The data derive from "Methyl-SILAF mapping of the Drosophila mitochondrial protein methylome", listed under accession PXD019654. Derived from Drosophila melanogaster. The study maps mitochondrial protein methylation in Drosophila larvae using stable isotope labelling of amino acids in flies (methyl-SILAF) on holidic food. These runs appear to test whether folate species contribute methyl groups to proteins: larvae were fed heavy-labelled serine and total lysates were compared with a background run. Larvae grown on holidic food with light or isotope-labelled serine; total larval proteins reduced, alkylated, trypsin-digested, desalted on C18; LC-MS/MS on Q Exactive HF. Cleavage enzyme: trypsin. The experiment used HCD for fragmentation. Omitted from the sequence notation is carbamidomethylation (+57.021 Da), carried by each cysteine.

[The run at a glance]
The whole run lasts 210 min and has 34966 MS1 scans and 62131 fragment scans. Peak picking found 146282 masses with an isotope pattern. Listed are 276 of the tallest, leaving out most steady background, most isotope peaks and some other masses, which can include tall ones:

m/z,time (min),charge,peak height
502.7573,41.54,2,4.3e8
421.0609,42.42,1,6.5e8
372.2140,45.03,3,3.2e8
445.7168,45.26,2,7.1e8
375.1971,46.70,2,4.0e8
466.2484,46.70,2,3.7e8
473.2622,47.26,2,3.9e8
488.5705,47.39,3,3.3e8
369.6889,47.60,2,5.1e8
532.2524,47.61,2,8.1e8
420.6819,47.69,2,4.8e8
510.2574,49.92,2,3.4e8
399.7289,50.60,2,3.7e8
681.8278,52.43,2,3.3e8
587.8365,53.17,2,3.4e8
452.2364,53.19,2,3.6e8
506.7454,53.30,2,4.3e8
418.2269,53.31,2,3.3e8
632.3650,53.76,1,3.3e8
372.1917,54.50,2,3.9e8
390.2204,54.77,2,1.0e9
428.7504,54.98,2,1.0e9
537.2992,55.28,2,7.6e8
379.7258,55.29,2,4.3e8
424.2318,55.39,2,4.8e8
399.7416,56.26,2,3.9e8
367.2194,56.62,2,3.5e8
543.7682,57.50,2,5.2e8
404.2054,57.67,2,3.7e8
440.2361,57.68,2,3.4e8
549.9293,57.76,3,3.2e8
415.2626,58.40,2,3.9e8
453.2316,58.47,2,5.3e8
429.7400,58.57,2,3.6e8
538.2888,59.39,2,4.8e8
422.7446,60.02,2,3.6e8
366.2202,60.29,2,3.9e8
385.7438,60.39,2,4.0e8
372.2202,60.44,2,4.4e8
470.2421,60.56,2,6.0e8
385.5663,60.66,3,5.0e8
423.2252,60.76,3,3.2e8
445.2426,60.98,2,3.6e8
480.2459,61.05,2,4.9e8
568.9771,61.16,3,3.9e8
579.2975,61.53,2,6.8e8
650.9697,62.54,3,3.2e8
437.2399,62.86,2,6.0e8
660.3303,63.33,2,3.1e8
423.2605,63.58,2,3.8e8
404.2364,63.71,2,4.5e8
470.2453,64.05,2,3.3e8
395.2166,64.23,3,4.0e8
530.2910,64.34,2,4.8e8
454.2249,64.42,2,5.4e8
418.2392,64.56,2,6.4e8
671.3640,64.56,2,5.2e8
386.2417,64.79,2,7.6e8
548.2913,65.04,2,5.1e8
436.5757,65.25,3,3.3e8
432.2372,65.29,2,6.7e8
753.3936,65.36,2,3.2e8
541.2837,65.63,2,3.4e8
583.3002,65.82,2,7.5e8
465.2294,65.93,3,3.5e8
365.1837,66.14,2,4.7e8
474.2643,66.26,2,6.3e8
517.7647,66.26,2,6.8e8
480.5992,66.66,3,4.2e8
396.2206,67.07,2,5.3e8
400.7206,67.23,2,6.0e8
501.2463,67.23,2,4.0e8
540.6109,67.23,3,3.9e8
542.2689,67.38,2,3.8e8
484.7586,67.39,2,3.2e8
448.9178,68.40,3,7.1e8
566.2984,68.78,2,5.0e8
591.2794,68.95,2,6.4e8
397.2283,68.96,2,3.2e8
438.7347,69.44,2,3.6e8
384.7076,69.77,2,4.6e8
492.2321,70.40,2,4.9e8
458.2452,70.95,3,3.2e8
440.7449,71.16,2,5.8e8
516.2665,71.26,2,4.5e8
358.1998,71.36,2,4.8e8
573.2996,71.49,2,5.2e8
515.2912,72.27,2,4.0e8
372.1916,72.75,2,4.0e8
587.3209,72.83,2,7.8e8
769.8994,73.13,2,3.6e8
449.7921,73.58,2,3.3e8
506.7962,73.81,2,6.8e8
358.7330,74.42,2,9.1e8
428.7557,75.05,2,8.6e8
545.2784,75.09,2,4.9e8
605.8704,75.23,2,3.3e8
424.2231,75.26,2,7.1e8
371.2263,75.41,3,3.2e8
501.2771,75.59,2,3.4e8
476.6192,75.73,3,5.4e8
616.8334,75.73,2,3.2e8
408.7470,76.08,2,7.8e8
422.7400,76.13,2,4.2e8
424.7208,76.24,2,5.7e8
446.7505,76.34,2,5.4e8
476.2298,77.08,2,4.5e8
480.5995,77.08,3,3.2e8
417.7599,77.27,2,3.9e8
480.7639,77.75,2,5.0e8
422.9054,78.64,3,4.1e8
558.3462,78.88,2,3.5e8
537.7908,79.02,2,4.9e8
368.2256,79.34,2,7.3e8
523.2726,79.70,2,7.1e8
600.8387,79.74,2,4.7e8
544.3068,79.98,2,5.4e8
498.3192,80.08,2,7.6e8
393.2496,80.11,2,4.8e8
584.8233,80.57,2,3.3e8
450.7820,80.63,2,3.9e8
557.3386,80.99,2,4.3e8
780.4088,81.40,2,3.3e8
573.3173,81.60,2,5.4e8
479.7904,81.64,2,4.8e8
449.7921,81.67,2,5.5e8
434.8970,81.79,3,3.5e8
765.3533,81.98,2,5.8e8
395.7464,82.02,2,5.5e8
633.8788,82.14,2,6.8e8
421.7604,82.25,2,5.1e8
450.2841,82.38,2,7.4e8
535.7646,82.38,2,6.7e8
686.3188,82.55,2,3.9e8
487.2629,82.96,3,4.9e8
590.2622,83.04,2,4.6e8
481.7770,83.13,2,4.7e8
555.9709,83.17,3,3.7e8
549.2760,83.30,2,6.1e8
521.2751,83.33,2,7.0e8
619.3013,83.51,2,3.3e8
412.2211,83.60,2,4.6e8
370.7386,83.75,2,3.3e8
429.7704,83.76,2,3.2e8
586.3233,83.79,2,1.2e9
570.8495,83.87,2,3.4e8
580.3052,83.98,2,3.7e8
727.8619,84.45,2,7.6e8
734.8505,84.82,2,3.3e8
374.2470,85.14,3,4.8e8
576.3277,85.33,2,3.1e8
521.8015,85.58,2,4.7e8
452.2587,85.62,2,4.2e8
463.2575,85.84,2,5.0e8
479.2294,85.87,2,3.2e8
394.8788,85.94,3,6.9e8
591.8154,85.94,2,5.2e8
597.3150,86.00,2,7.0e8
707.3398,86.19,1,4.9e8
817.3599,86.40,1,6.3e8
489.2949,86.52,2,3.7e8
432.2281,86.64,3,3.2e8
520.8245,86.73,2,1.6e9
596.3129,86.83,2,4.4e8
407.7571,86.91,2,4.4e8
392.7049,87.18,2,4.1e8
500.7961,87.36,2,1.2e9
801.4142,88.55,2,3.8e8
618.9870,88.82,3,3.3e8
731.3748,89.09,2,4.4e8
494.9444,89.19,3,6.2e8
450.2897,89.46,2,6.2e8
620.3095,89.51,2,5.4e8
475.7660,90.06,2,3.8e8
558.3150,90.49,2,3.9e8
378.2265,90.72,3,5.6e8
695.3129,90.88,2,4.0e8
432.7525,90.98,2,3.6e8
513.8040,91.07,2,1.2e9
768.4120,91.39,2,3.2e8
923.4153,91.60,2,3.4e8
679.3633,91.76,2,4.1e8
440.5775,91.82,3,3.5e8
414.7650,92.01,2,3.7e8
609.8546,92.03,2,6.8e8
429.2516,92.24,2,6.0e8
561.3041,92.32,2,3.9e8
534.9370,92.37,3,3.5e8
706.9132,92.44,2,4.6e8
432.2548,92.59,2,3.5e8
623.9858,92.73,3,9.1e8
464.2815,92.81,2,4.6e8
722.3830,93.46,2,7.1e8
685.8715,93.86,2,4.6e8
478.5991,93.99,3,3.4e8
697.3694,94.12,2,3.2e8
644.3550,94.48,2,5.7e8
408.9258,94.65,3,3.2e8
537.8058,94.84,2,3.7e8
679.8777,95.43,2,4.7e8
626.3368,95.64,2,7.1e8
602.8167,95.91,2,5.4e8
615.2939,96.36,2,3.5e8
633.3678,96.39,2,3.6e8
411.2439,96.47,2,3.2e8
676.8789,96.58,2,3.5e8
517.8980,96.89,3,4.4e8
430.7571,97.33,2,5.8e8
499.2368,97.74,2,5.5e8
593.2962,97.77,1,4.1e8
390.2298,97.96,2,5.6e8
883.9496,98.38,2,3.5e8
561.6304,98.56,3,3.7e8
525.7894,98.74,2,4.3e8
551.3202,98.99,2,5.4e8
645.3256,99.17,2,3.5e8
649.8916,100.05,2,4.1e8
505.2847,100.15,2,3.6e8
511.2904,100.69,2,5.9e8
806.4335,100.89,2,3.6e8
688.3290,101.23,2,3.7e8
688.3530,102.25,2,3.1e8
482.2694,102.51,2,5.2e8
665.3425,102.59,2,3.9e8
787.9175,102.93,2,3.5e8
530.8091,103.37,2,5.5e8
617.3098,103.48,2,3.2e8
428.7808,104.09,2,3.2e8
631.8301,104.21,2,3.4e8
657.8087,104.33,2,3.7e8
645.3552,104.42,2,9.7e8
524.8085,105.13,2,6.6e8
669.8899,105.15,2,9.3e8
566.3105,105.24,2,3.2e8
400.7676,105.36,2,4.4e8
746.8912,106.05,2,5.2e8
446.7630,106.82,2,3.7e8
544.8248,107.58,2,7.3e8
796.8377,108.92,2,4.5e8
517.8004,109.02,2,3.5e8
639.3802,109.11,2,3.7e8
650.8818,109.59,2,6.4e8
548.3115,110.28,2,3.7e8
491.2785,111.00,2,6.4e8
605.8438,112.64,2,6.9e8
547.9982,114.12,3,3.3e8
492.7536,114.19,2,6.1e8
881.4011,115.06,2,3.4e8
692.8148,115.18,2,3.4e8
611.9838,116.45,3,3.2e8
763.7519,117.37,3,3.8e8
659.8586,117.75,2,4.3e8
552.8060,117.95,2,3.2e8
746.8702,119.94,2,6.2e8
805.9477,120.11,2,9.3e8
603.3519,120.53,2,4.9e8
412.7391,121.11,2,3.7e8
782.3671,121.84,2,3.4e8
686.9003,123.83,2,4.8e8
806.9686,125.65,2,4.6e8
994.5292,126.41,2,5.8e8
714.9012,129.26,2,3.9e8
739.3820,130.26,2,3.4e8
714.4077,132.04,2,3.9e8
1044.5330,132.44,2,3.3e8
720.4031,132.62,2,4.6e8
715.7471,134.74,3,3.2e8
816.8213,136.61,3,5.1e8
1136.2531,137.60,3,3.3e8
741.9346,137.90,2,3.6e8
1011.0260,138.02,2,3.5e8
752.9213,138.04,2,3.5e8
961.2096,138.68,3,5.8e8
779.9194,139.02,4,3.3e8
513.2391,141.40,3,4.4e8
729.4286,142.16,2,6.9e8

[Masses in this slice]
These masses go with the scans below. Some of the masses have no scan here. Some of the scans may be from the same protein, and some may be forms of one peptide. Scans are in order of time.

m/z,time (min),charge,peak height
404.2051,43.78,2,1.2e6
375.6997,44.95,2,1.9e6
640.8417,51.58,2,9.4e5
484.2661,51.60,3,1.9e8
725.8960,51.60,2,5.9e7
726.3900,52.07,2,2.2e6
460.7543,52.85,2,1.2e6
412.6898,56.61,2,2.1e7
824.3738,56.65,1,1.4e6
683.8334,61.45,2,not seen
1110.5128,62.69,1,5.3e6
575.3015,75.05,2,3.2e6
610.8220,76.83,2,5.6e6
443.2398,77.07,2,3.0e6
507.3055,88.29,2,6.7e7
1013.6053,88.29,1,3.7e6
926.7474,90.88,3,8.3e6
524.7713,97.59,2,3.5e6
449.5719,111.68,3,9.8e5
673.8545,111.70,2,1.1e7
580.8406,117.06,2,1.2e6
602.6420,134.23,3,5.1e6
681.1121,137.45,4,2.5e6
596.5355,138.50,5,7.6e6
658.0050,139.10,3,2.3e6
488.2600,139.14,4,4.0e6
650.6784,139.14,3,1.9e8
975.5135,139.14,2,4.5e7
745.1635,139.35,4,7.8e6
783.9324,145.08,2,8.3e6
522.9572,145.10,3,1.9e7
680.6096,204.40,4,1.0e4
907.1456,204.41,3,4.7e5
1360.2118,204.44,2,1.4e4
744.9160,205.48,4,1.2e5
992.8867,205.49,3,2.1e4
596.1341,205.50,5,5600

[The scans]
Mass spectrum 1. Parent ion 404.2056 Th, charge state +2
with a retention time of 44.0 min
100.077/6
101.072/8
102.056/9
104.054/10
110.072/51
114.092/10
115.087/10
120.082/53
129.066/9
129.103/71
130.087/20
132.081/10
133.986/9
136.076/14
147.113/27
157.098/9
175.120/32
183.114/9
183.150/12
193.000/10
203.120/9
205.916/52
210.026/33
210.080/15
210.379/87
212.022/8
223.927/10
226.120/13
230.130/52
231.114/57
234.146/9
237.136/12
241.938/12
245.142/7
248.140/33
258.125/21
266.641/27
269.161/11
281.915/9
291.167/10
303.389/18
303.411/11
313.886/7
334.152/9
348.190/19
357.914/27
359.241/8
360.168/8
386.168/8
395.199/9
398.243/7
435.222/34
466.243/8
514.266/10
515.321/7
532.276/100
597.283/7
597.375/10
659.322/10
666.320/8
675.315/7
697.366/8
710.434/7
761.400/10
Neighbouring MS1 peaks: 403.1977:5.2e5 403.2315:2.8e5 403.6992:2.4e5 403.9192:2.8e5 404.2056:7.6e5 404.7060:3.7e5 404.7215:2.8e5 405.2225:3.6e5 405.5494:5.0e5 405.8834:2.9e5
Peptide: QFPSGGSK - near certain
Protein: AT02348p (UQCR-C2, Q9VV75)
Assigned peaks:
- 101.072: a1
- 120.082: F immonium
- 129.103: y1-H2O
- 130.087: y1-NH3
- 147.113: y1
- 234.146: y2
- 248.140: a2
- 258.125: b2-H2O
- 266.641: y6++
- 291.167: y3
- 348.190: y4
- 386.168: int(PSGGS)
- 395.199: parent-H2O++
- 435.222: y5
- 514.266: y6-H2O
- 532.276: y6

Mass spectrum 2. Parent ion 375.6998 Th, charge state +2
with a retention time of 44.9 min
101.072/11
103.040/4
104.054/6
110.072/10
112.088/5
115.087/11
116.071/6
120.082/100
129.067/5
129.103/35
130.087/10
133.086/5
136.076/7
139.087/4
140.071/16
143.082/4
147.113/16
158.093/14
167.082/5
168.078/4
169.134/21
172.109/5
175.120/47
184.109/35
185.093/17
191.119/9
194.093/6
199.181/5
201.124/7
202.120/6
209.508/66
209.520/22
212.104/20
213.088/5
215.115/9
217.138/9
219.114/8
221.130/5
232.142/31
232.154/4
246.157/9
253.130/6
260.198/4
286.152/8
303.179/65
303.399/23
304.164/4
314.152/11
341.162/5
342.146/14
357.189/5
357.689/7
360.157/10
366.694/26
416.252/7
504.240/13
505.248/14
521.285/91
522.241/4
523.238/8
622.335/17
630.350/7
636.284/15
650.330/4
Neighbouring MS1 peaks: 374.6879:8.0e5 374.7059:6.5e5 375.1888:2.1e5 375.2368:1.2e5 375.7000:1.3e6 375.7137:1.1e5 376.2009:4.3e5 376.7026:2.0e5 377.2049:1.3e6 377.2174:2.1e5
Peptide: QTFAAGR - near certain
Protein: AT02348p (UQCR-C2, Q9VV75)
Assigned peaks:
- 101.072: a1
- 112.088: R-NH3 immonium
- 115.087: int(AA-CO)
- 120.082: F immonium
- 129.067: int(AG)
- 143.082: int(AA)
- 158.093: y1-NH3
- 175.120: y1
- 191.119: int(FA-CO)
- 202.120: a2
- 212.104: b2-H2O
- 213.088: b2-NH3
- 215.115: y2-NH3
- 219.114: int(FA)
- 232.142: y2
- 286.152: y3-NH3
- 303.179: y3
- 357.189: y4-NH3
- 360.157: b3-NH3
- 366.694: parent-H2O++
- 521.285: y5
- 622.335: y6

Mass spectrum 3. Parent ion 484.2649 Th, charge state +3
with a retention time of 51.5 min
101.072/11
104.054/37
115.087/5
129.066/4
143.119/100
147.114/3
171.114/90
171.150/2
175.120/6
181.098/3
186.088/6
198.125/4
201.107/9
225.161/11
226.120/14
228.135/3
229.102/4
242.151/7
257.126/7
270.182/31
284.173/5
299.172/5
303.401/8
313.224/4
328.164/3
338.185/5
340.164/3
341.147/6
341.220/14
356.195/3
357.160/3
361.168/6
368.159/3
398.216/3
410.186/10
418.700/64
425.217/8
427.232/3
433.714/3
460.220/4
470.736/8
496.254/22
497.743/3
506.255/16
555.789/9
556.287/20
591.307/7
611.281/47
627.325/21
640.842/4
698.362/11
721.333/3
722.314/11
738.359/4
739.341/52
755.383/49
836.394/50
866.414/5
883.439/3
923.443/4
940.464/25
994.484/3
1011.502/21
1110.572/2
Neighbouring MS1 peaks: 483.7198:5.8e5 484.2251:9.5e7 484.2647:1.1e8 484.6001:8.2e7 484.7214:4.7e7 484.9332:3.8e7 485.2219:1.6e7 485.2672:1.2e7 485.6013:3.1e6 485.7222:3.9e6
Peptide: AVVAVAGQGAAASNHK - near certain
Protein: AT02348p (UQCR-C2, Q9VV75)
Assigned peaks:
- 101.072: Q immonium
- 129.066: int(AG)
- 143.119: a2
- 147.114: y1
- 171.114: b2
- 186.088: int(GQ)
- 228.135: int(VAG)
- 242.151: int(AVA)
- 257.126: int(AGQ)
- 270.182: b3
- 284.173: y2
- 299.172: int(AVAG)
- 313.224: a4
- 328.164: int(QGAA)
- 341.220: b4
- 356.195: int(VAGQ)
- 398.216: y3
- 433.714: y9-NH3++
- 470.736: y10++
- 497.743: y11-NH3++
- 506.255: y11++
- 555.789: y12++
- 556.287: y5
- 591.307: y13++
- 627.325: y6
- 640.842: y14++
- 698.362: y7
- 738.359: y8-NH3
- 755.383: y8
- 866.414: y9-NH3
- 883.439: y9
- 923.443: y10-NH3
- 940.464: y10
- 994.484: y11-NH3
- 1011.502: y11
- 1110.572: y12
Probable second peptide in the scan: MPQDASYR (2+), giving y1 175.120, b2 229.102, y2 338.185, b3 357.160, y3 425.217, y4 496.254, y5 611.281, y6 739.341, y7 836.394

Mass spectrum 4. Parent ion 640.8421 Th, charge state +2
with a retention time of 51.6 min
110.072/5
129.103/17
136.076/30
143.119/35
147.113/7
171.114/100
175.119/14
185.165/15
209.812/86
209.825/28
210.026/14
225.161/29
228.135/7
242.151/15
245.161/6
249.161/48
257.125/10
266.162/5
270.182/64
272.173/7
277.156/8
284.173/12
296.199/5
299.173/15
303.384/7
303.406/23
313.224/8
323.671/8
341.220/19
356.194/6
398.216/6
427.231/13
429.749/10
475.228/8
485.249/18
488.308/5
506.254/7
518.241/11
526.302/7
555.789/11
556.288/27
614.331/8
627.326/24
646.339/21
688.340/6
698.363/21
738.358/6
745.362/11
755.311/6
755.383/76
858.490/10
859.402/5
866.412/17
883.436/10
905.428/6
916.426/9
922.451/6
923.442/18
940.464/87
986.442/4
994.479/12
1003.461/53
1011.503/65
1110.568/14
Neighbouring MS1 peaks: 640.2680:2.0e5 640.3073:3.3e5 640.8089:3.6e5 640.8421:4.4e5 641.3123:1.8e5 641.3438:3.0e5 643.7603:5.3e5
Compared with scan 3, this peptide measures about 170.10 Da lighter. The two peak together, so the shorter may have broken off the longer in the ion source. Shared peaks include scan 3's y7, y8, y9, y10, y11, y11++, y12 and y12++. Moved by the same mass: that scan's b4 to 171.114 (b2 here).
Peptide: VAVAGQGAAASNHK - near certain
Protein: AT02348p (UQCR-C2, Q9VV75)
Assigned peaks:
- 110.072: H immonium
- 129.103: y1-H2O
- 143.119: a2
- 147.113: y1
- 171.114: b2
- 228.135: int(VAG)
- 242.151: int(AVA)
- 257.125: int(AGQ)
- 266.162: y2-H2O
- 270.182: b3
- 284.173: y2
- 299.173: int(AVAG)
- 313.224: a4
- 341.220: b4
- 356.194: int(VAGQ)
- 398.216: y3
- 485.249: y4
- 506.254: y11++
- 526.302: b6
- 555.789: y12++
- 556.288: y5
- 627.326: y6
- 698.363: y7
- 738.358: y8-NH3
- 755.383: y8
- 866.412: y9-NH3
- 883.436: y9
- 922.451: y10-H2O
- 923.442: y10-NH3
- 940.464: y10
- 994.479: y11-NH3
- 1011.503: y11
- 1110.568: y12

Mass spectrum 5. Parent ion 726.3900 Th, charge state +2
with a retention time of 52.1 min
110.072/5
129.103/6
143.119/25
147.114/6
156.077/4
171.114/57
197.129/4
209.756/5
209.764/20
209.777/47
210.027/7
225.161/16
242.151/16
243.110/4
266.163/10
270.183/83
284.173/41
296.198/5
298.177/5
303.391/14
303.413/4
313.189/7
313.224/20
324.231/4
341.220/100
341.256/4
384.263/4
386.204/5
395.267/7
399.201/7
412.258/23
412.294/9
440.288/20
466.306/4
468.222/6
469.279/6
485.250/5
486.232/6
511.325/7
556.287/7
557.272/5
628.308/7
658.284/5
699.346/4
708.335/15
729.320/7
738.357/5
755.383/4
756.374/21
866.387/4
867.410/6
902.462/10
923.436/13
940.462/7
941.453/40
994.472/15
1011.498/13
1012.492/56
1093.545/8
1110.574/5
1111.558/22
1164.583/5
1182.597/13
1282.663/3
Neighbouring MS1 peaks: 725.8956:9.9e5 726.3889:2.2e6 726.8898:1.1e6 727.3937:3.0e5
Relative to scan 3, this peptide measures about 0.99 Da heavier. The peaks in common include scan 3's b2, b3, b4, y1 and y2. Moved by the same mass: scan 3's y3 to 399.201, y5 to 557.272, y6 to 628.308, y7 to 699.346, y8 to 756.374.
Peptide: AVVAVAGQGAAASN(+0.98)HK - near certain
Protein: AT02348p (UQCR-C2, Q9VV75)
Assigned peaks:
- 110.072: H immonium
- 129.103: y1-H2O
- 143.119: a2
- 147.114: y1
- 171.114: b2
- 242.151: int(AVA)
- 243.110: int(GQG)
- 266.163: y2-H2O
- 270.183: b3
- 284.173: y2
- 313.224: a4
- 341.220: b4
- 399.201: y3
- 412.294: a5
- 440.288: b5
- 468.222: y4-H2O
- 486.232: y4
- 511.325: b6
- 556.287: y12++
- 557.272: y5
- 628.308: y6
- 699.346: y7
- 738.357: y8-H2O
- 756.374: y8
- 867.410: y9-NH3
- 923.436: y10-H2O
- 941.453: y10
- 994.472: y11-H2O
- 1012.492: y11
- 1093.545: y12-H2O
- 1111.558: y12
- 1164.583: y13-H2O
- 1182.597: y13

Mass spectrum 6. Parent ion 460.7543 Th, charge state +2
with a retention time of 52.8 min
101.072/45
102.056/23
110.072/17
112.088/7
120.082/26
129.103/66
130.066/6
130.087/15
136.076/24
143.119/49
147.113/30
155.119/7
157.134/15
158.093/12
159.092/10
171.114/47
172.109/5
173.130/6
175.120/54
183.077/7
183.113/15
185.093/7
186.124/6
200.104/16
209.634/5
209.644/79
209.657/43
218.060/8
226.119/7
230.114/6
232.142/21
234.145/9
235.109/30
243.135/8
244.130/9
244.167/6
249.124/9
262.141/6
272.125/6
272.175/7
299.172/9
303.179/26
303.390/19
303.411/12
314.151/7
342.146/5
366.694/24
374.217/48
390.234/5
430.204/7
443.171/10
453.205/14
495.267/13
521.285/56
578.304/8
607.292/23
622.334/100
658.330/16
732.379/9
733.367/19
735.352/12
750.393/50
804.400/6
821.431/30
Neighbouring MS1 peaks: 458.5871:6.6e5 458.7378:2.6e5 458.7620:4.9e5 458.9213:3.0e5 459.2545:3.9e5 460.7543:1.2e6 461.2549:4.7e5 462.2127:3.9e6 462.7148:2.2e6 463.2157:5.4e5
Relative to scan 2, the neutral mass is about 170.11 Da heavier. Shared peaks include scan 2's y1, y2, y3, y5 and y6.
Peptide: VAQTFAAGR - near certain
Protein: AT02348p (UQCR-C2, Q9VV75)
Assigned peaks:
- 101.072: Q immonium
- 112.088: R-NH3 immonium
- 120.082: F immonium
- 143.119: a2
- 158.093: y1-NH3
- 171.114: b2
- 172.109: int(AQ-CO)
- 175.120: y1
- 200.104: int(AQ)
- 230.114: int(QT)
- 232.142: y2
- 249.124: int(TF)
- 299.172: b3
- 303.179: y3
- 366.694: y7-H2O++
- 374.217: y4
- 521.285: y5
- 622.334: y6
- 732.379: y7-H2O
- 733.367: y7-NH3
- 750.393: y7
- 804.400: y8-NH3
- 821.431: y8

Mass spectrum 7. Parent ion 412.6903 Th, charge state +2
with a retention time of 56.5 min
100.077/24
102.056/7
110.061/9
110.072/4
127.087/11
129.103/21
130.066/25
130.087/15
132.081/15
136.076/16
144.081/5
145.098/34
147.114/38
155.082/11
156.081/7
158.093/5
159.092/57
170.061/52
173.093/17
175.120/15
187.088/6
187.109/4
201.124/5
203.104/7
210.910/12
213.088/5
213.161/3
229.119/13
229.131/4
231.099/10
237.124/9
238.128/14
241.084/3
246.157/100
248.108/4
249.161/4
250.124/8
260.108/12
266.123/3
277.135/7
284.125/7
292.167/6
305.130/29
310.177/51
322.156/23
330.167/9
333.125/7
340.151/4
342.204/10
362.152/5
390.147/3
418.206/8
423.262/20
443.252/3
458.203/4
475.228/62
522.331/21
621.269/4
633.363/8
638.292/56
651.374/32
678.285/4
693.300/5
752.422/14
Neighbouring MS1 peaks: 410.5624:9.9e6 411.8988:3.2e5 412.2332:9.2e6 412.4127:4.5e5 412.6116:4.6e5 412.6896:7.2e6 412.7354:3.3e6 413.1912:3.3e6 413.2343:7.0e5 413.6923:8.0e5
Peptide: WYGGDAR - near certain
Protein: AT02348p (UQCR-C2, Q9VV75)
Assigned peaks:
- 136.076: Y immonium
- 158.093: y1-NH3
- 159.092: W immonium
- 175.120: y1
- 229.131: y2-NH3
- 246.157: y2
- 322.156: a2
- 418.206: y4
- 458.203: y5-NH3
- 475.228: y5
- 621.269: y6-NH3
- 638.292: y6

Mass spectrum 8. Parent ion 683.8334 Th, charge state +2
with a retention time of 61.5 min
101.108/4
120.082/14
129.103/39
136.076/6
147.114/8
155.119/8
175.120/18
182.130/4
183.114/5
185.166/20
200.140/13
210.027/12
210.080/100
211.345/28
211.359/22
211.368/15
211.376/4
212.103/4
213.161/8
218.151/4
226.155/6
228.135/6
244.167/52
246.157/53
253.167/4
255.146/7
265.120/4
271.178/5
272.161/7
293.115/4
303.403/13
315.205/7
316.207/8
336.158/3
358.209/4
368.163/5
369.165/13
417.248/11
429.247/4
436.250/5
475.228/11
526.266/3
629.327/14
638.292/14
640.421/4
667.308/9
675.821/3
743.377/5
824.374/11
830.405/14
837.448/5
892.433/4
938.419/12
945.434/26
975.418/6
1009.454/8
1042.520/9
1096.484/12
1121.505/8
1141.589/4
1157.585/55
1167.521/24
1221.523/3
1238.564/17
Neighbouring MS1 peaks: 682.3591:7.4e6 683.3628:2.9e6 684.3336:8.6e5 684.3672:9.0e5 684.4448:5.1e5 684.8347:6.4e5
Relative to scan 7, this peptide measures about 542.29 Da heavier. Shared peaks include scan 7's y1, y2, y5 and y6.
Peptide: KAASANWYGGDAR - near certain
Protein: AT02348p (UQCR-C2, Q9VV75)
Assigned peaks:
- 101.108: a1
- 136.076: Y immonium
- 175.120: y1
- 182.130: b2-H2O
- 183.114: b2-NH3
- 200.140: b2
- 246.157: y2
- 253.167: b3-H2O
- 271.178: b3
- 358.209: b4
- 429.247: b5
- 475.228: y5
- 526.266: b6-NH3
- 638.292: y6
- 824.374: y7
- 892.433: b8
- 938.419: y8
- 1009.454: y9
- 1096.484: y10
- 1121.505: b11
- 1167.521: y11
- 1221.523: y12-NH3
- 1238.564: y12

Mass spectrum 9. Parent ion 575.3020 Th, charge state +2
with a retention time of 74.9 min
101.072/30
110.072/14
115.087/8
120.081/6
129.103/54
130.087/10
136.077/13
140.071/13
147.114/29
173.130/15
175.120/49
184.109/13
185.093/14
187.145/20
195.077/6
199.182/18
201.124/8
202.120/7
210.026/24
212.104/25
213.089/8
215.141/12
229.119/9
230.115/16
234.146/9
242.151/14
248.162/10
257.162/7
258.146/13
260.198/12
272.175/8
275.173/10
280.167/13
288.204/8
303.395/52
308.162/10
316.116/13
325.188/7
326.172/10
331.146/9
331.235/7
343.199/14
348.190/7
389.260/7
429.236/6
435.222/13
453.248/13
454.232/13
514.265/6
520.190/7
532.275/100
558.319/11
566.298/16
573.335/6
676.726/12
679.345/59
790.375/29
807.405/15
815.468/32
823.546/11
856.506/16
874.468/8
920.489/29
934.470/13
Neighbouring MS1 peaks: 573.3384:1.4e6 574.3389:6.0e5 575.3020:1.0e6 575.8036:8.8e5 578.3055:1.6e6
Relative to scan 1, this peptide measures about 342.19 Da heavier. Recurring here: scan 1's y1, y2, y4, y5 and y6.
Peptide: QTLQFPSGGSK - near certain
Protein: AT02348p (UQCR-C2, Q9VV75)
Assigned peaks:
- 101.072: a1
- 120.081: F immonium
- 129.103: y1-H2O
- 130.087: y1-NH3
- 147.114: y1
- 185.093: int(PS)
- 187.145: int(TL-CO)
- 202.120: a2
- 212.104: b2-H2O
- 213.089: b2-NH3
- 215.141: int(TL)
- 230.115: b2
- 234.146: y2
- 242.151: int(LQ)
- 325.188: b3-H2O
- 326.172: b3-NH3
- 343.199: b3
- 348.190: y4
- 435.222: y5
- 453.248: b4-H2O
- 454.232: b4-NH3
- 514.265: y6-H2O
- 532.275: y6
- 566.298: parent-H2O++
- 679.345: y7
- 790.375: y8-NH3
- 807.405: y8
- 920.489: y9

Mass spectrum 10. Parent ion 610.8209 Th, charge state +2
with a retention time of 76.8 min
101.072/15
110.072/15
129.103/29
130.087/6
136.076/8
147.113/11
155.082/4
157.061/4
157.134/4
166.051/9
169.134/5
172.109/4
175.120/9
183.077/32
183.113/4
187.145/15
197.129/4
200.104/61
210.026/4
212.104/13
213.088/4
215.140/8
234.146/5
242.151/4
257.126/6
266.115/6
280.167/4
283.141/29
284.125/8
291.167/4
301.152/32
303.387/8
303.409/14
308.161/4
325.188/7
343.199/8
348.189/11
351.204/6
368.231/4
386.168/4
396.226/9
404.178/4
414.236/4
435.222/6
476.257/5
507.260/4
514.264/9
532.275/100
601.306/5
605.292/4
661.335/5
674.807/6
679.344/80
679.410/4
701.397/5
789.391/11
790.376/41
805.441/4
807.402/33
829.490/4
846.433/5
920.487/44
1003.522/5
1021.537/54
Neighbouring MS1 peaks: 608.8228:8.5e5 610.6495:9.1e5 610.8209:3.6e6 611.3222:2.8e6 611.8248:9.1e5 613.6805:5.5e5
Against scan 9, this peptide measures about 71.04 Da heavier. Recurring here: that scan's y1, y2, y4, y5, y6, y7, y8 and y9. Moved by the same mass: that scan's b2 to 301.152 (b3 here), b3 to 414.236 (b4 here).
Peptide: AQTLQFPSGGSK - near certain
Protein: AT02348p (UQCR-C2, Q9VV75)
Assigned peaks:
- 101.072: Q immonium
- 129.103: y1-H2O
- 130.087: y1-NH3
- 147.113: y1
- 172.109: a2
- 183.077: b2-NH3
- 187.145: int(TL-CO)
- 197.129: int(TL-H2O)
- 200.104: b2
- 215.140: int(TL)
- 234.146: y2
- 242.151: int(LQ)
- 283.141: b3-H2O
- 284.125: b3-NH3
- 291.167: y3
- 301.152: b3
- 325.188: int(QTL-H2O)
- 343.199: int(QTL)
- 348.189: y4
- 386.168: int(PSGGS)
- 396.226: b4-H2O
- 414.236: b4
- 435.222: y5
- 514.264: y6-H2O
- 532.275: y6
- 661.335: y7-H2O
- 679.344: y7
- 789.391: y8-H2O
- 790.376: y8-NH3
- 807.402: y8
- 920.487: y9
- 1003.522: y10-H2O
- 1021.537: y10

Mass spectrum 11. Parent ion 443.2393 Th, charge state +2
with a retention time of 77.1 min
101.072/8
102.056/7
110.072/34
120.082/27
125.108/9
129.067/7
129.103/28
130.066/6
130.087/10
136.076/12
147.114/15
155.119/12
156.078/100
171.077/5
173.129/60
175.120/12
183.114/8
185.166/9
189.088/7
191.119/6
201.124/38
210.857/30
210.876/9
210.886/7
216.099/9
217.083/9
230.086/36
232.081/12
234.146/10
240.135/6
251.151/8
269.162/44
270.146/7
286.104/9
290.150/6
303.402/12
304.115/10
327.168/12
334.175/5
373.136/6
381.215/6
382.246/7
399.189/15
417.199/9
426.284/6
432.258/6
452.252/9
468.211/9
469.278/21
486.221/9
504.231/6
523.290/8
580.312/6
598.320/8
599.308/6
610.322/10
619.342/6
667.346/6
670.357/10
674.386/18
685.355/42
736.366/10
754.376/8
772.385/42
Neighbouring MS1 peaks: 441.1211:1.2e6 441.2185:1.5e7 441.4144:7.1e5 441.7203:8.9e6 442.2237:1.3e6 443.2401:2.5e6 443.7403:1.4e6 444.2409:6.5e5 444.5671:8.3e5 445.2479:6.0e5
Peptide: LSSESLLH - near certain
Protein: AT02348p (UQCR-C2, Q9VV75)
Assigned peaks:
- 102.056: E immonium
- 110.072: H immonium
- 156.078: y1
- 173.129: a2
- 183.114: b2-H2O
- 189.088: int(SE-CO)
- 201.124: b2
- 217.083: int(SE)
- 251.151: y2-H2O
- 269.162: y2
- 270.146: b3-H2O
- 286.104: int(SSE-H2O)
- 304.115: int(SSE)
- 334.175: y6-H2O++
- 382.246: y3
- 399.189: b4-H2O
- 417.199: b4
- 469.278: y4
- 486.221: b5-H2O
- 504.231: b5
- 580.312: y5-H2O
- 598.320: y5
- 599.308: b6-H2O
- 667.346: y6-H2O
- 685.355: y6
- 754.376: y7-H2O
- 772.385: y7

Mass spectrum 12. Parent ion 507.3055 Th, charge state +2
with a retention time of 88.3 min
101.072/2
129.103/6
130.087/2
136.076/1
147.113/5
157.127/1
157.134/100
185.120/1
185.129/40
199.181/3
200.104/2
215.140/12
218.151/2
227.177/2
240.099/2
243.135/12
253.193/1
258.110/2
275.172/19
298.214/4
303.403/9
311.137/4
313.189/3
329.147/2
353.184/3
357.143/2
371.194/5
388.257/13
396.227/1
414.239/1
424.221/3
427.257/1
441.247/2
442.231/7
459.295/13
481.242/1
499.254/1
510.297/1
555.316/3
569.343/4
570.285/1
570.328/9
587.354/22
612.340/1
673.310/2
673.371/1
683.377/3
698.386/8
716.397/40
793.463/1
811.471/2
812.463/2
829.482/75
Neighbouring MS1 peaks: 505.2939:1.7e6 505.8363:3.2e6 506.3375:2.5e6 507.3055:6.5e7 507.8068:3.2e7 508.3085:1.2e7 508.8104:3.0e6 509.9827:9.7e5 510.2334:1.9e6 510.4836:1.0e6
Peptide: AILEQALGAK - near certain
Protein: AT02348p (UQCR-C2, Q9VV75)
Assigned peaks:
- 101.072: Q immonium
- 129.103: y1-H2O
- 130.087: y1-NH3
- 147.113: y1
- 157.134: a2
- 185.129: b2
- 199.181: int(IL-CO)
- 200.104: int(QA)
- 215.140: int(LE-CO)
- 218.151: y2
- 227.177: int(IL)
- 240.099: int(EQ-H2O)
- 243.135: int(LE)
- 258.110: int(EQ)
- 275.172: y3
- 298.214: b3
- 311.137: int(EQA-H2O)
- 313.189: int(QAL)
- 329.147: int(EQA)
- 353.184: int(LEQ-H2O)
- 371.194: int(LEQ)
- 388.257: y4
- 427.257: b4
- 442.231: int(LEQA)
- 459.295: y5
- 555.316: b5
- 570.328: y6-NH3
- 587.354: y6
- 698.386: y7-H2O
- 716.397: y7
- 811.471: y8-H2O
- 829.482: y8

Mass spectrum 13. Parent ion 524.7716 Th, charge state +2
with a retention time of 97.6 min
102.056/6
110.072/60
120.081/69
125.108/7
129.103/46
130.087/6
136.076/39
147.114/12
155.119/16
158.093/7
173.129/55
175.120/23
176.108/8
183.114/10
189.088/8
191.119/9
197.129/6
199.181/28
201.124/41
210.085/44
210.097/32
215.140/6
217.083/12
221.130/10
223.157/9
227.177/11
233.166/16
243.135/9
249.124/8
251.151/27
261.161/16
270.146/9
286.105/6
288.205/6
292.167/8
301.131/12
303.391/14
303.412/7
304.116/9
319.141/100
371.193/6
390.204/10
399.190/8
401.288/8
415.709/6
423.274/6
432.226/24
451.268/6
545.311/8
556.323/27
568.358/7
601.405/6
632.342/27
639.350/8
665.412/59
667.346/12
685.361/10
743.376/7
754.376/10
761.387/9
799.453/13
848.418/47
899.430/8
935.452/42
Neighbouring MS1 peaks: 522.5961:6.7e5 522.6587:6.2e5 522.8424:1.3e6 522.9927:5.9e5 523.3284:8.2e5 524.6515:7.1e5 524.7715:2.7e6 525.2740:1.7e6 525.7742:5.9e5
Relative to scan 11, this peptide measures about 163.06 Da heavier. The peaks in common include that scan's b2. Moved by the same mass: scan 11's y1 to 319.141 (y2 here), y2 to 432.226 (y3 here), y3 to 545.311 (y4 here), y4 to 632.342 (y5 here), y5 to 761.387 (y6 here).
Peptide: LSSESLLHY - near certain
Protein: AT02348p (UQCR-C2, Q9VV75)
Assigned peaks:
- 102.056: E immonium
- 110.072: H immonium
- 136.076: Y immonium
- 173.129: a2
- 183.114: b2-H2O
- 189.088: int(SE-CO)
- 199.181: int(LL-CO)
- 201.124: b2
- 217.083: int(SE)
- 223.157: int(LH-CO)
- 227.177: int(LL)
- 251.151: int(LH)
- 270.146: b3-H2O
- 286.105: int(SSE-H2O)
- 301.131: y2-H2O
- 304.116: int(SSE)
- 319.141: y2
- 399.190: b4-H2O
- 415.709: y7-H2O++
- 432.226: y3
- 451.268: int(SLLH)
- 545.311: y4
- 632.342: y5
- 743.376: y6-H2O
- 761.387: y6
- 848.418: y7
- 935.452: y8

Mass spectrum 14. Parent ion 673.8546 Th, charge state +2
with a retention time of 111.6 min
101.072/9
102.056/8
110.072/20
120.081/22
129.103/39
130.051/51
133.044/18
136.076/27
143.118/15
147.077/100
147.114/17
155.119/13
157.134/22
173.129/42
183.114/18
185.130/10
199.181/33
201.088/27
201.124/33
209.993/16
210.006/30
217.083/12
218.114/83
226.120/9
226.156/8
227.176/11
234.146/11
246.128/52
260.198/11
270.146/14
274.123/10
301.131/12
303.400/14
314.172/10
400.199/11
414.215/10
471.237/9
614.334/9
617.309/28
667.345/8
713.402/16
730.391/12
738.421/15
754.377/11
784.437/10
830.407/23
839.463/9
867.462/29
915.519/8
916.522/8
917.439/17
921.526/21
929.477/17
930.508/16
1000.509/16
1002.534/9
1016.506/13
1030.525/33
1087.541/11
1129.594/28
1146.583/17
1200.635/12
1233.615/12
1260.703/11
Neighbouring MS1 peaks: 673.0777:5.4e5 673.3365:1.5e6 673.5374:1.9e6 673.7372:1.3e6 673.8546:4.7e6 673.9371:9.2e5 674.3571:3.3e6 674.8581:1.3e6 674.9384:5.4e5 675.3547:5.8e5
Against scan 13, this peptide measures about 298.17 Da heavier. Shared peaks include scan 13's b2. Shifted by that mass: scan 13's y5 to 930.508 (y8 here), y7 to 1146.583 (y10 here), y8 to 1233.615 (y11 here).
Peptide: LSSESLLHYVAQ - near certain
Protein: AT02348p (UQCR-C2, Q9VV75)
Assigned peaks:
- 101.072: Q immonium
- 102.056: E immonium
- 110.072: H immonium
- 130.051: y1-NH3
- 136.076: Y immonium
- 147.077: y1
- 173.129: a2
- 183.114: b2-H2O
- 199.181: int(LL-CO)
- 201.088: y2-NH3
- 201.124: b2
- 217.083: int(SE)
- 218.114: y2
- 227.176: int(LL)
- 270.146: b3-H2O
- 301.131: int(HY)
- 400.199: int(HYV)
- 414.215: int(LHY)
- 471.237: int(HYVA)
- 839.463: a8
- 867.462: b8
- 930.508: y8
- 1002.534: a9
- 1030.525: b9
- 1129.594: b10
- 1146.583: y10
- 1200.635: b11
- 1233.615: y11

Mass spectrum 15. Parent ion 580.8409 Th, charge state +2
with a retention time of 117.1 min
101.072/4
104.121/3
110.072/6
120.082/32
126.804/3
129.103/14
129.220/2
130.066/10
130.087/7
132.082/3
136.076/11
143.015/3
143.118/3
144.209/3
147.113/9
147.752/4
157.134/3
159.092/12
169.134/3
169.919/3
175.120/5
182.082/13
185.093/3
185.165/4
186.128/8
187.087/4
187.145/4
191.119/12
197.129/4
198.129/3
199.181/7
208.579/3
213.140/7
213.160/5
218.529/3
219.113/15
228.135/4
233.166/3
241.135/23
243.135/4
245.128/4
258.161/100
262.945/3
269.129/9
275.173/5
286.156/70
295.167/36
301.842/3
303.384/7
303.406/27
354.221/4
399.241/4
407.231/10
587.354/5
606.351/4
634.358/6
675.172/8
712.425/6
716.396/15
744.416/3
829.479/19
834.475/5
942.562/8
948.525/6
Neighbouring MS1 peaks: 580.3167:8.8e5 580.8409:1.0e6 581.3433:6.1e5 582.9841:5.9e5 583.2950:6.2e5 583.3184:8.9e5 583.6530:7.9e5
Relative to scan 12, this peptide measures about 147.07 Da heavier. Recurring here: that scan's y1, y3, y6, y7 and y8.
Peptide: FAILEQALGAK - near certain
Protein: AT02348p (UQCR-C2, Q9VV75)
Assigned peaks:
- 101.072: Q immonium
- 120.082: F immonium
- 129.103: y1-H2O
- 130.087: y1-NH3
- 147.113: y1
- 191.119: a2
- 219.113: b2
- 275.173: y3
- 587.354: y6
- 716.396: y7
- 829.479: y8
- 942.562: y9

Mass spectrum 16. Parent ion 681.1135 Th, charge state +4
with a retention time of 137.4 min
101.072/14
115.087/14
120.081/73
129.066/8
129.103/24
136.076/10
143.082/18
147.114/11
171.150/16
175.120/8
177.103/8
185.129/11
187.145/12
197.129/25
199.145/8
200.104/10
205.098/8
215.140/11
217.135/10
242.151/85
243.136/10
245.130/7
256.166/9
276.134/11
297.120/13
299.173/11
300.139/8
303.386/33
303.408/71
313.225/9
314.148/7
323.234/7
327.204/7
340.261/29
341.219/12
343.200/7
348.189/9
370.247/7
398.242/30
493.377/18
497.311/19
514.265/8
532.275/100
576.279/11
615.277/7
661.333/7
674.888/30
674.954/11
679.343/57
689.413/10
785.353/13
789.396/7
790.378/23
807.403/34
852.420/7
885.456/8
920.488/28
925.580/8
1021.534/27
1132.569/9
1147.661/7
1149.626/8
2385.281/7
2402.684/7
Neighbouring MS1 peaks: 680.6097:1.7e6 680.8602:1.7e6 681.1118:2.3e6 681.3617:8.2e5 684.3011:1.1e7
Peptide: AAVVGVGIDNNTLAGFAQTLQFPSGGSK via the M+2 peak - very likely
Protein: AT02348p (UQCR-C2, Q9VV75)
Assigned peaks:
- 101.072: Q immonium
- 115.087: a2
- 120.081: F immonium
- 129.066: int(AG)
- 129.103: y1-H2O
- 143.082: b2
- 147.114: y1
- 171.150: int(VV-CO)
- 177.103: int(GF-CO)
- 185.129: int(LA)
- 187.145: int(TL-CO)
- 197.129: int(TL-H2O)
- 199.145: int(VV)
- 200.104: int(AQ)
- 205.098: int(GF)
- 215.140: int(TL)
- 217.135: int(FP-CO)
- 242.151: b3
- 245.130: int(FP)
- 256.166: int(VVG)
- 276.134: int(QF)
- 313.225: a4
- 327.204: int(AVVG)
- 341.219: b4
- 343.200: int(QTL)
- 348.189: y4
- 370.247: a5
- 398.242: b5
- 497.311: b6
- 514.265: y6-H2O
- 532.275: y6
- 661.333: y7-H2O
- 679.343: y7
- 789.396: y8-H2O
- 790.378: y8-NH3
- 807.403: y8
- 920.488: y9
- 1021.534: y10
- 1132.569: y11-NH3

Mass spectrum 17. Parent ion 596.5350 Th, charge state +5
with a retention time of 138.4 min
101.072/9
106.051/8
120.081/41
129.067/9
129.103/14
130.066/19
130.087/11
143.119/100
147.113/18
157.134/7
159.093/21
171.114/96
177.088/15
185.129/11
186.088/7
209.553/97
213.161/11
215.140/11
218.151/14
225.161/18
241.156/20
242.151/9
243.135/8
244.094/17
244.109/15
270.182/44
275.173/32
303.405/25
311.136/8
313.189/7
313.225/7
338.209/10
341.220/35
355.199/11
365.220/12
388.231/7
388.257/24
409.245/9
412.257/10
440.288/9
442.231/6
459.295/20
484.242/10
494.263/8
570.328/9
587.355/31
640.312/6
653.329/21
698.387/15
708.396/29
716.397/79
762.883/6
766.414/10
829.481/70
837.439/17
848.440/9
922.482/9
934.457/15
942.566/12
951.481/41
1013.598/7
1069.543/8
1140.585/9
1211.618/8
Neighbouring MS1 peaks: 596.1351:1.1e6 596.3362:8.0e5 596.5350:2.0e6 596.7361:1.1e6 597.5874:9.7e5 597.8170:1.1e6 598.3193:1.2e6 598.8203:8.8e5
Peptide: AVVAVAGQGAAASNHKEALAFAILEQALGAK via the M+2 peak - very likely
Protein: AT02348p (UQCR-C2, Q9VV75)
Assigned peaks:
- 101.072: Q immonium
- 120.081: F immonium
- 129.067: int(AG)
- 129.103: y1-H2O
- 130.087: y1-NH3
- 143.119: a2
- 147.113: y1
- 157.134: int(AL-CO)
- 171.114: b2
- 185.129: int(AL)
- 186.088: int(GQ)
- 215.140: int(LE-CO)
- 218.151: y2
- 242.151: int(AVA)
- 243.135: int(LE)
- 270.182: b3
- 275.173: y3
- 313.189: int(QAL)
- 313.225: a4
- 341.220: b4
- 388.257: y4
- 440.288: b5
- 442.231: int(LEQA)
- 459.295: y5
- 570.328: y6-NH3
- 587.355: y6
- 698.387: y7-H2O
- 716.397: y7
- 829.481: y8
- 942.566: y9
- 1013.598: y10

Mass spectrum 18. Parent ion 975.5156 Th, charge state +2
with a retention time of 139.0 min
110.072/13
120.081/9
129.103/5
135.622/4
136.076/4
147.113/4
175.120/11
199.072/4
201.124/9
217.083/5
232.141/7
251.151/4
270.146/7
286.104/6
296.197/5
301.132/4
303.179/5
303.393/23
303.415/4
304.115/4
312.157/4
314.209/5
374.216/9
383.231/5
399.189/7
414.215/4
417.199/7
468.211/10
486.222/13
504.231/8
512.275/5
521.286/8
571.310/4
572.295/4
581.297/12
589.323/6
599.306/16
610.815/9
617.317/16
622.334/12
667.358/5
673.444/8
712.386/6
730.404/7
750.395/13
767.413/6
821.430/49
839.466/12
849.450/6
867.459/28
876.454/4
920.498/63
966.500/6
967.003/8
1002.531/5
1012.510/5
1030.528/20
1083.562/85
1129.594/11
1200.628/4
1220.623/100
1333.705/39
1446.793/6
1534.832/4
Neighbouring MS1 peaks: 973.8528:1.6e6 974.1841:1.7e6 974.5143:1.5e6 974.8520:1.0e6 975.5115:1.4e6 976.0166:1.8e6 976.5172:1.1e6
Against scan 14, the neutral mass is about 603.32 Da heavier. Shared peaks include that scan's b2, b8, b9, b10 and b11. Shifted by that mass: scan 14's y1 to 750.395 (y7 here), y2 to 821.430 (y8 here).
Peptide: LSSESLLHYVAQTFAAGR - near certain
Protein: AT02348p (UQCR-C2, Q9VV75)
Assigned peaks:
- 110.072: H immonium
- 120.081: F immonium
- 136.076: Y immonium
- 175.120: y1
- 199.072: int(SE-H2O)
- 201.124: b2
- 217.083: int(SE)
- 232.141: y2
- 251.151: int(LH)
- 270.146: b3-H2O
- 286.104: int(SSE-H2O)
- 296.197: int(SLL-H2O)
- 301.132: int(HY)
- 303.179: y3
- 304.115: int(SSE)
- 314.209: int(SLL)
- 374.216: y4
- 399.189: b4-H2O
- 414.215: int(LHY)
- 417.199: b4
- 486.222: b5-H2O
- 504.231: b5
- 521.286: y5
- 589.323: a6
- 599.306: b6-H2O
- 610.815: y11++
- 617.317: b6
- 622.334: y6
- 667.358: y12++
- 712.386: b7-H2O
- 730.404: b7
- 750.395: y7
- 767.413: y14++
- 821.430: y8
- 839.466: a8
- 849.450: b8-H2O
- 867.459: b8
- 920.498: y9
- 966.500: parent-H2O++
- 967.003: parent-NH3++
- 1002.531: a9
- 1012.510: b9-H2O
- 1030.528: b9
- 1083.562: y10
- 1129.594: b10
- 1200.628: b11
- 1220.623: y11
- 1333.705: y12
- 1446.793: y13

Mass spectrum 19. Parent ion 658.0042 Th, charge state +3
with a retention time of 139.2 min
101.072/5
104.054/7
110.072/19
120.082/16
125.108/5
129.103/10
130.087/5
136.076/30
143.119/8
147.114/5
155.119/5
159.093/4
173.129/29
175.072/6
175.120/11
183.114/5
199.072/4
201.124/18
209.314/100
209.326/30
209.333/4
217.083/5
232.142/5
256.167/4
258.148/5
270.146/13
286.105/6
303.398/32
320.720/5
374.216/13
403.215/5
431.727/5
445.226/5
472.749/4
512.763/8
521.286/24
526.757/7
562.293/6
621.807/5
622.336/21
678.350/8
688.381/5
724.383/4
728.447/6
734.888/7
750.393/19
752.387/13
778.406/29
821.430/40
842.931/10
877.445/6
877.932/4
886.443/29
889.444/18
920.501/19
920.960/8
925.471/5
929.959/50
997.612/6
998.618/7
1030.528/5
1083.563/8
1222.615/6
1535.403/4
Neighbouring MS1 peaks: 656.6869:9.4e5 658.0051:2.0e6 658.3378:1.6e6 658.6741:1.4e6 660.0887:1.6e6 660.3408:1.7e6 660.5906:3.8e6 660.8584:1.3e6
Peptide: no peptide assigned

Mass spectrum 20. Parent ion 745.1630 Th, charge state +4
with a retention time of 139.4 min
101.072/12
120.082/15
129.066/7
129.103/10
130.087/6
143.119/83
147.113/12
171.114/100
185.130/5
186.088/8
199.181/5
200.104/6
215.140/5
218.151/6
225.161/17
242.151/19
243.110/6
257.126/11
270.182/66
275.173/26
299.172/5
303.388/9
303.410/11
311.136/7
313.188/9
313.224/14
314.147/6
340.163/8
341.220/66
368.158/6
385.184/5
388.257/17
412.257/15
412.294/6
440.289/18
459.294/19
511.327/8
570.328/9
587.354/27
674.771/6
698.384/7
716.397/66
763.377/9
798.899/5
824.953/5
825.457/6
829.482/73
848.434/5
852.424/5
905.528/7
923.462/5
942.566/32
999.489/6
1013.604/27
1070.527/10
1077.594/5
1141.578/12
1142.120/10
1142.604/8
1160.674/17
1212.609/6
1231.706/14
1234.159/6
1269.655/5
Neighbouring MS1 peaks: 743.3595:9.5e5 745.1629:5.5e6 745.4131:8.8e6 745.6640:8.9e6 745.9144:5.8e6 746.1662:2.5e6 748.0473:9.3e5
Compared with scan 5, this peptide measures about 1525.86 Da heavier. Shared peaks include scan 5's b2, b3, b4, b5, b6 and y1.
Peptide: AVVAVAGQGAAASN(+0.98)HKEALAFAILEQALGAK - toss-up / AVVAVAGQ(+0.98)GAAASNHKEALAFAILEQALGAK - long shot
The fragments leave the site open.
Protein: AT02348p (UQCR-C2, Q9VV75), if the peptide is right
Assigned peaks, taking the likeliest candidate:
- 101.072: Q immonium
- 120.082: F immonium
- 129.066: int(AG)
- 129.103: y1-H2O
- 130.087: y1-NH3
- 143.119: a2
- 147.113: y1
- 171.114: b2
- 185.130: int(AL)
- 186.088: int(GQ)
- 200.104: int(QA)
- 218.151: y2
- 242.151: int(AVA)
- 243.110: int(GQG)
- 257.126: int(AGQ)
- 270.182: b3
- 275.173: y3
- 299.172: int(AVAG)
- 313.188: int(QAL)
- 313.224: a4
- 314.147: int(AGQG)
- 341.220: b4
- 388.257: y4
- 412.294: a5
- 440.289: b5
- 459.294: y5
- 511.327: b6
- 570.328: y6-NH3
- 587.354: y6
- 698.384: y7-H2O
- 716.397: y7
- 829.482: y8
- 905.528: y17++
- 942.566: y9
- 1013.604: y10
- 1077.594: y21++
- 1160.674: y11
- 1231.706: y12
- 1234.159: y25++

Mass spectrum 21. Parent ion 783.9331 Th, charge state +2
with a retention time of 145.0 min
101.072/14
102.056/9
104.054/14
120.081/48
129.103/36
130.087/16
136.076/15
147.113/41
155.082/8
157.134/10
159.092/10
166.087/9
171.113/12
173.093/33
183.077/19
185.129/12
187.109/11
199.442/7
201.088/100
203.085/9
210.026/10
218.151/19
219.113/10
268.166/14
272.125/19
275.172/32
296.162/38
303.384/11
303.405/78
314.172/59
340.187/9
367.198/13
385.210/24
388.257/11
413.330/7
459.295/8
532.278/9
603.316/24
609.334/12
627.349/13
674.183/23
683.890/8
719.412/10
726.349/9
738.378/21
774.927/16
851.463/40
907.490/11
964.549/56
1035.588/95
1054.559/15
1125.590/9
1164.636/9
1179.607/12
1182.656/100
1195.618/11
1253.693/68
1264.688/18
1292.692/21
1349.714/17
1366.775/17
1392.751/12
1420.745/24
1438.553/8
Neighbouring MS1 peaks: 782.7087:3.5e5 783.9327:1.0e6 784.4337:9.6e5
Relative to scan 12, this peptide measures about 553.26 Da heavier. Recurring here: scan 12's y1, y2, y3, y4 and y5.
Peptide: EALAFAILEQALGAK and a sodium ion in place of a proton (+21.982 Da), position not fixed by the fragments - very likely
Protein: AT02348p (UQCR-C2, Q9VV75)
Assigned peaks:
- 101.072: Q immonium
- 102.056: a1
- 120.081: F immonium
- 129.103: y1-H2O
- 130.087: y1-NH3
- 147.113: y1
- 157.134: int(AL-CO)
- 171.113: int(LG)
- 173.093: a2
- 183.077: b2-H2O
- 185.129: int(AL)
- 201.088: b2
- 218.151: y2
- 219.113: int(AF)
- 275.172: y3
- 296.162: b3-H2O
- 314.172: b3
- 367.198: b4-H2O
- 385.210: b4
- 388.257: y4
- 459.295: y5
- 532.278: b5
- 603.316: b6
- 627.349: y12++
- 683.890: y13++
- 719.412: y14++
- 738.378: y7
- 774.927: parent-H2O++
- 851.463: y8
- 964.549: y9
- 1035.588: y10
- 1164.636: y11-H2O
- 1179.607: b11
- 1182.656: y11
- 1253.693: y12
- 1292.692: b12
- 1349.714: b13
- 1366.775: y13
- 1392.751: a14
- 1420.745: b14

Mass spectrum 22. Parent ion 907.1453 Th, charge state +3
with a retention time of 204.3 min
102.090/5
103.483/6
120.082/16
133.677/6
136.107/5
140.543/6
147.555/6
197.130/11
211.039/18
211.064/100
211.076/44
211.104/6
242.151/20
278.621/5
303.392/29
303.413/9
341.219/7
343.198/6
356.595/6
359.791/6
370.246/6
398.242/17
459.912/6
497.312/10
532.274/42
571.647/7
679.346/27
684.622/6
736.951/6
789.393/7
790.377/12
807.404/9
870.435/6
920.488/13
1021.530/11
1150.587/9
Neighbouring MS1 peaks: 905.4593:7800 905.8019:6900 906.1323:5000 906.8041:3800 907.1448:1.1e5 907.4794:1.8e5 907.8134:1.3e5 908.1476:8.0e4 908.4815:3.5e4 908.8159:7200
Compared with scan 10, this peptide measures about 1498.79 Da heavier. Shared peaks include that scan's y6, y7, y8, y9 and y10.
Peptide: AAVVGVGIDNNTLAGFAQTLQFPSGGSK - very likely
Protein: AT02348p (UQCR-C2, Q9VV75)
Assigned peaks:
- 120.082: F immonium
- 242.151: b3
- 341.219: b4
- 343.198: int(QTL)
- 370.246: a5
- 398.242: b5
- 497.312: b6
- 532.274: y6
- 679.346: y7
- 789.393: y8-H2O
- 790.377: y8-NH3
- 807.404: y8
- 920.488: y9
- 1021.530: y10

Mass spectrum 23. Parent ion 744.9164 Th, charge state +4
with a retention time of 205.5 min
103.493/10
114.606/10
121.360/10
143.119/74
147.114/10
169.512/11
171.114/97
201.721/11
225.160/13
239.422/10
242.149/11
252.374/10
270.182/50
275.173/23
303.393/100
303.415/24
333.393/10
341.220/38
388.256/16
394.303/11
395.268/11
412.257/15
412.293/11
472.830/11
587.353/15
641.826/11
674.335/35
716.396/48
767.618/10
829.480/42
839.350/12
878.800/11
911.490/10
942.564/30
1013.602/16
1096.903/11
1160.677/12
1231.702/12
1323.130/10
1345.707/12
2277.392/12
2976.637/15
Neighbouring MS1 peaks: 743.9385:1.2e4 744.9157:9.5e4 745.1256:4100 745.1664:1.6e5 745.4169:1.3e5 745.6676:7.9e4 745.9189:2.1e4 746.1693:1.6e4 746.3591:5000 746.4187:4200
Relative to scan 3, the neutral mass is about 1525.86 Da heavier. Shared peaks include that scan's b2, b3, b4 and y1.
Peptide: AVVAVAGQGAAASNHKEALAFAILEQALGAK - very likely
Protein: AT02348p (UQCR-C2, Q9VV75)
Assigned peaks:
- 143.119: a2
- 147.114: y1
- 171.114: b2
- 242.149: int(AVA)
- 270.182: b3
- 275.173: y3
- 341.220: b4
- 388.256: y4
- 587.353: y6
- 716.396: y7
- 829.480: y8
- 942.564: y9
- 1013.602: y10
- 1160.677: y11
- 1231.702: y12
- 2976.637: parent

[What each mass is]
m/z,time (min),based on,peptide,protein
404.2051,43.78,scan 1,QFPSGGSK,UQCR-C2
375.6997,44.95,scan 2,QTFAAGR,UQCR-C2
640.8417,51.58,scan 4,VAVAGQGAAASNHK,UQCR-C2
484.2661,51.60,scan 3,AVVAVAGQGAAASNHK,UQCR-C2
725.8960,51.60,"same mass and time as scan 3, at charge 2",AVVAVAGQGAAASNHK,UQCR-C2
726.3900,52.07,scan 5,AVVAVAGQGAAASN(+0.98)HK,UQCR-C2
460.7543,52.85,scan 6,VAQTFAAGR,UQCR-C2
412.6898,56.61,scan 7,WYGGDAR,UQCR-C2
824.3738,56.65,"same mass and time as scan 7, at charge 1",WYGGDAR,UQCR-C2
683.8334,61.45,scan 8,KAASANWYGGDAR,UQCR-C2
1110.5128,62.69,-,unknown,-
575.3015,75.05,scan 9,QTLQFPSGGSK,UQCR-C2
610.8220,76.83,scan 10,AQTLQFPSGGSK,UQCR-C2
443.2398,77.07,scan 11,LSSESLLH,UQCR-C2
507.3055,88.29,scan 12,AILEQALGAK,UQCR-C2
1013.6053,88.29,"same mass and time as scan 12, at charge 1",AILEQALGAK,UQCR-C2
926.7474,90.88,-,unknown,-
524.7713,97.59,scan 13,LSSESLLHY,UQCR-C2
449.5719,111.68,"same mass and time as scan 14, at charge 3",LSSESLLHYVAQ,UQCR-C2
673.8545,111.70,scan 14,LSSESLLHYVAQ,UQCR-C2
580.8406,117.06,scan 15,FAILEQALGAK,UQCR-C2
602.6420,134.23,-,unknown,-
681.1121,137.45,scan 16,AAVVGVGIDNNTLAGFAQTLQFPSGGSK via the M+2 peak,UQCR-C2
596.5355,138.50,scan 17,AVVAVAGQGAAASNHKEALAFAILEQALGAK via the M+2 peak,UQCR-C2
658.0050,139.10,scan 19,unknown,-
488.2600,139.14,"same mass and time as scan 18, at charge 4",LSSESLLHYVAQTFAAGR,UQCR-C2
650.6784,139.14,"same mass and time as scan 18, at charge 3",LSSESLLHYVAQTFAAGR,UQCR-C2
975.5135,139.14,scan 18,LSSESLLHYVAQTFAAGR,UQCR-C2
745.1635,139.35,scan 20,AVVAVAGQGAAASN(+0.98)HKEALAFAILEQALGAK (uncertain),"UQCR-C2, if the peptide is right"
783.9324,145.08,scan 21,"EALAFAILEQALGAK and a sodium ion in place of a proton (+21.982 Da), position not fixed by the fragments",UQCR-C2
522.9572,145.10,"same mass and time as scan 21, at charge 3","EALAFAILEQALGAK, carrying a sodium ion in place of a proton (+21.982 Da) at an undetermined site",UQCR-C2
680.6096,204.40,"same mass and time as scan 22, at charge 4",AAVVGVGIDNNTLAGFAQTLQFPSGGSK,UQCR-C2
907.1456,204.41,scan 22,AAVVGVGIDNNTLAGFAQTLQFPSGGSK,UQCR-C2
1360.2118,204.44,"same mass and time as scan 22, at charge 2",AAVVGVGIDNNTLAGFAQTLQFPSGGSK,UQCR-C2
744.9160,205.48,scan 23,AVVAVAGQGAAASNHKEALAFAILEQALGAK,UQCR-C2
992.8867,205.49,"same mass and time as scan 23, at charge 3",AVVAVAGQGAAASNHKEALAFAILEQALGAK,UQCR-C2
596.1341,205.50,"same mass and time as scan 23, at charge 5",AVVAVAGQGAAASNHKEALAFAILEQALGAK,UQCR-C2

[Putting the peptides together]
- Scans 1, 2, 3, 4, 5, 6, 7, 8, 9, 10, 11, 12, 13, 14, 15, 16, 17, 18, 21, 22 and 23: 18 peptides of AT02348p (UQCR-C2, Q9VV75). These scans cover residues 191-248 and 256-286 of its 440 residues. Scan 20 may belong here too.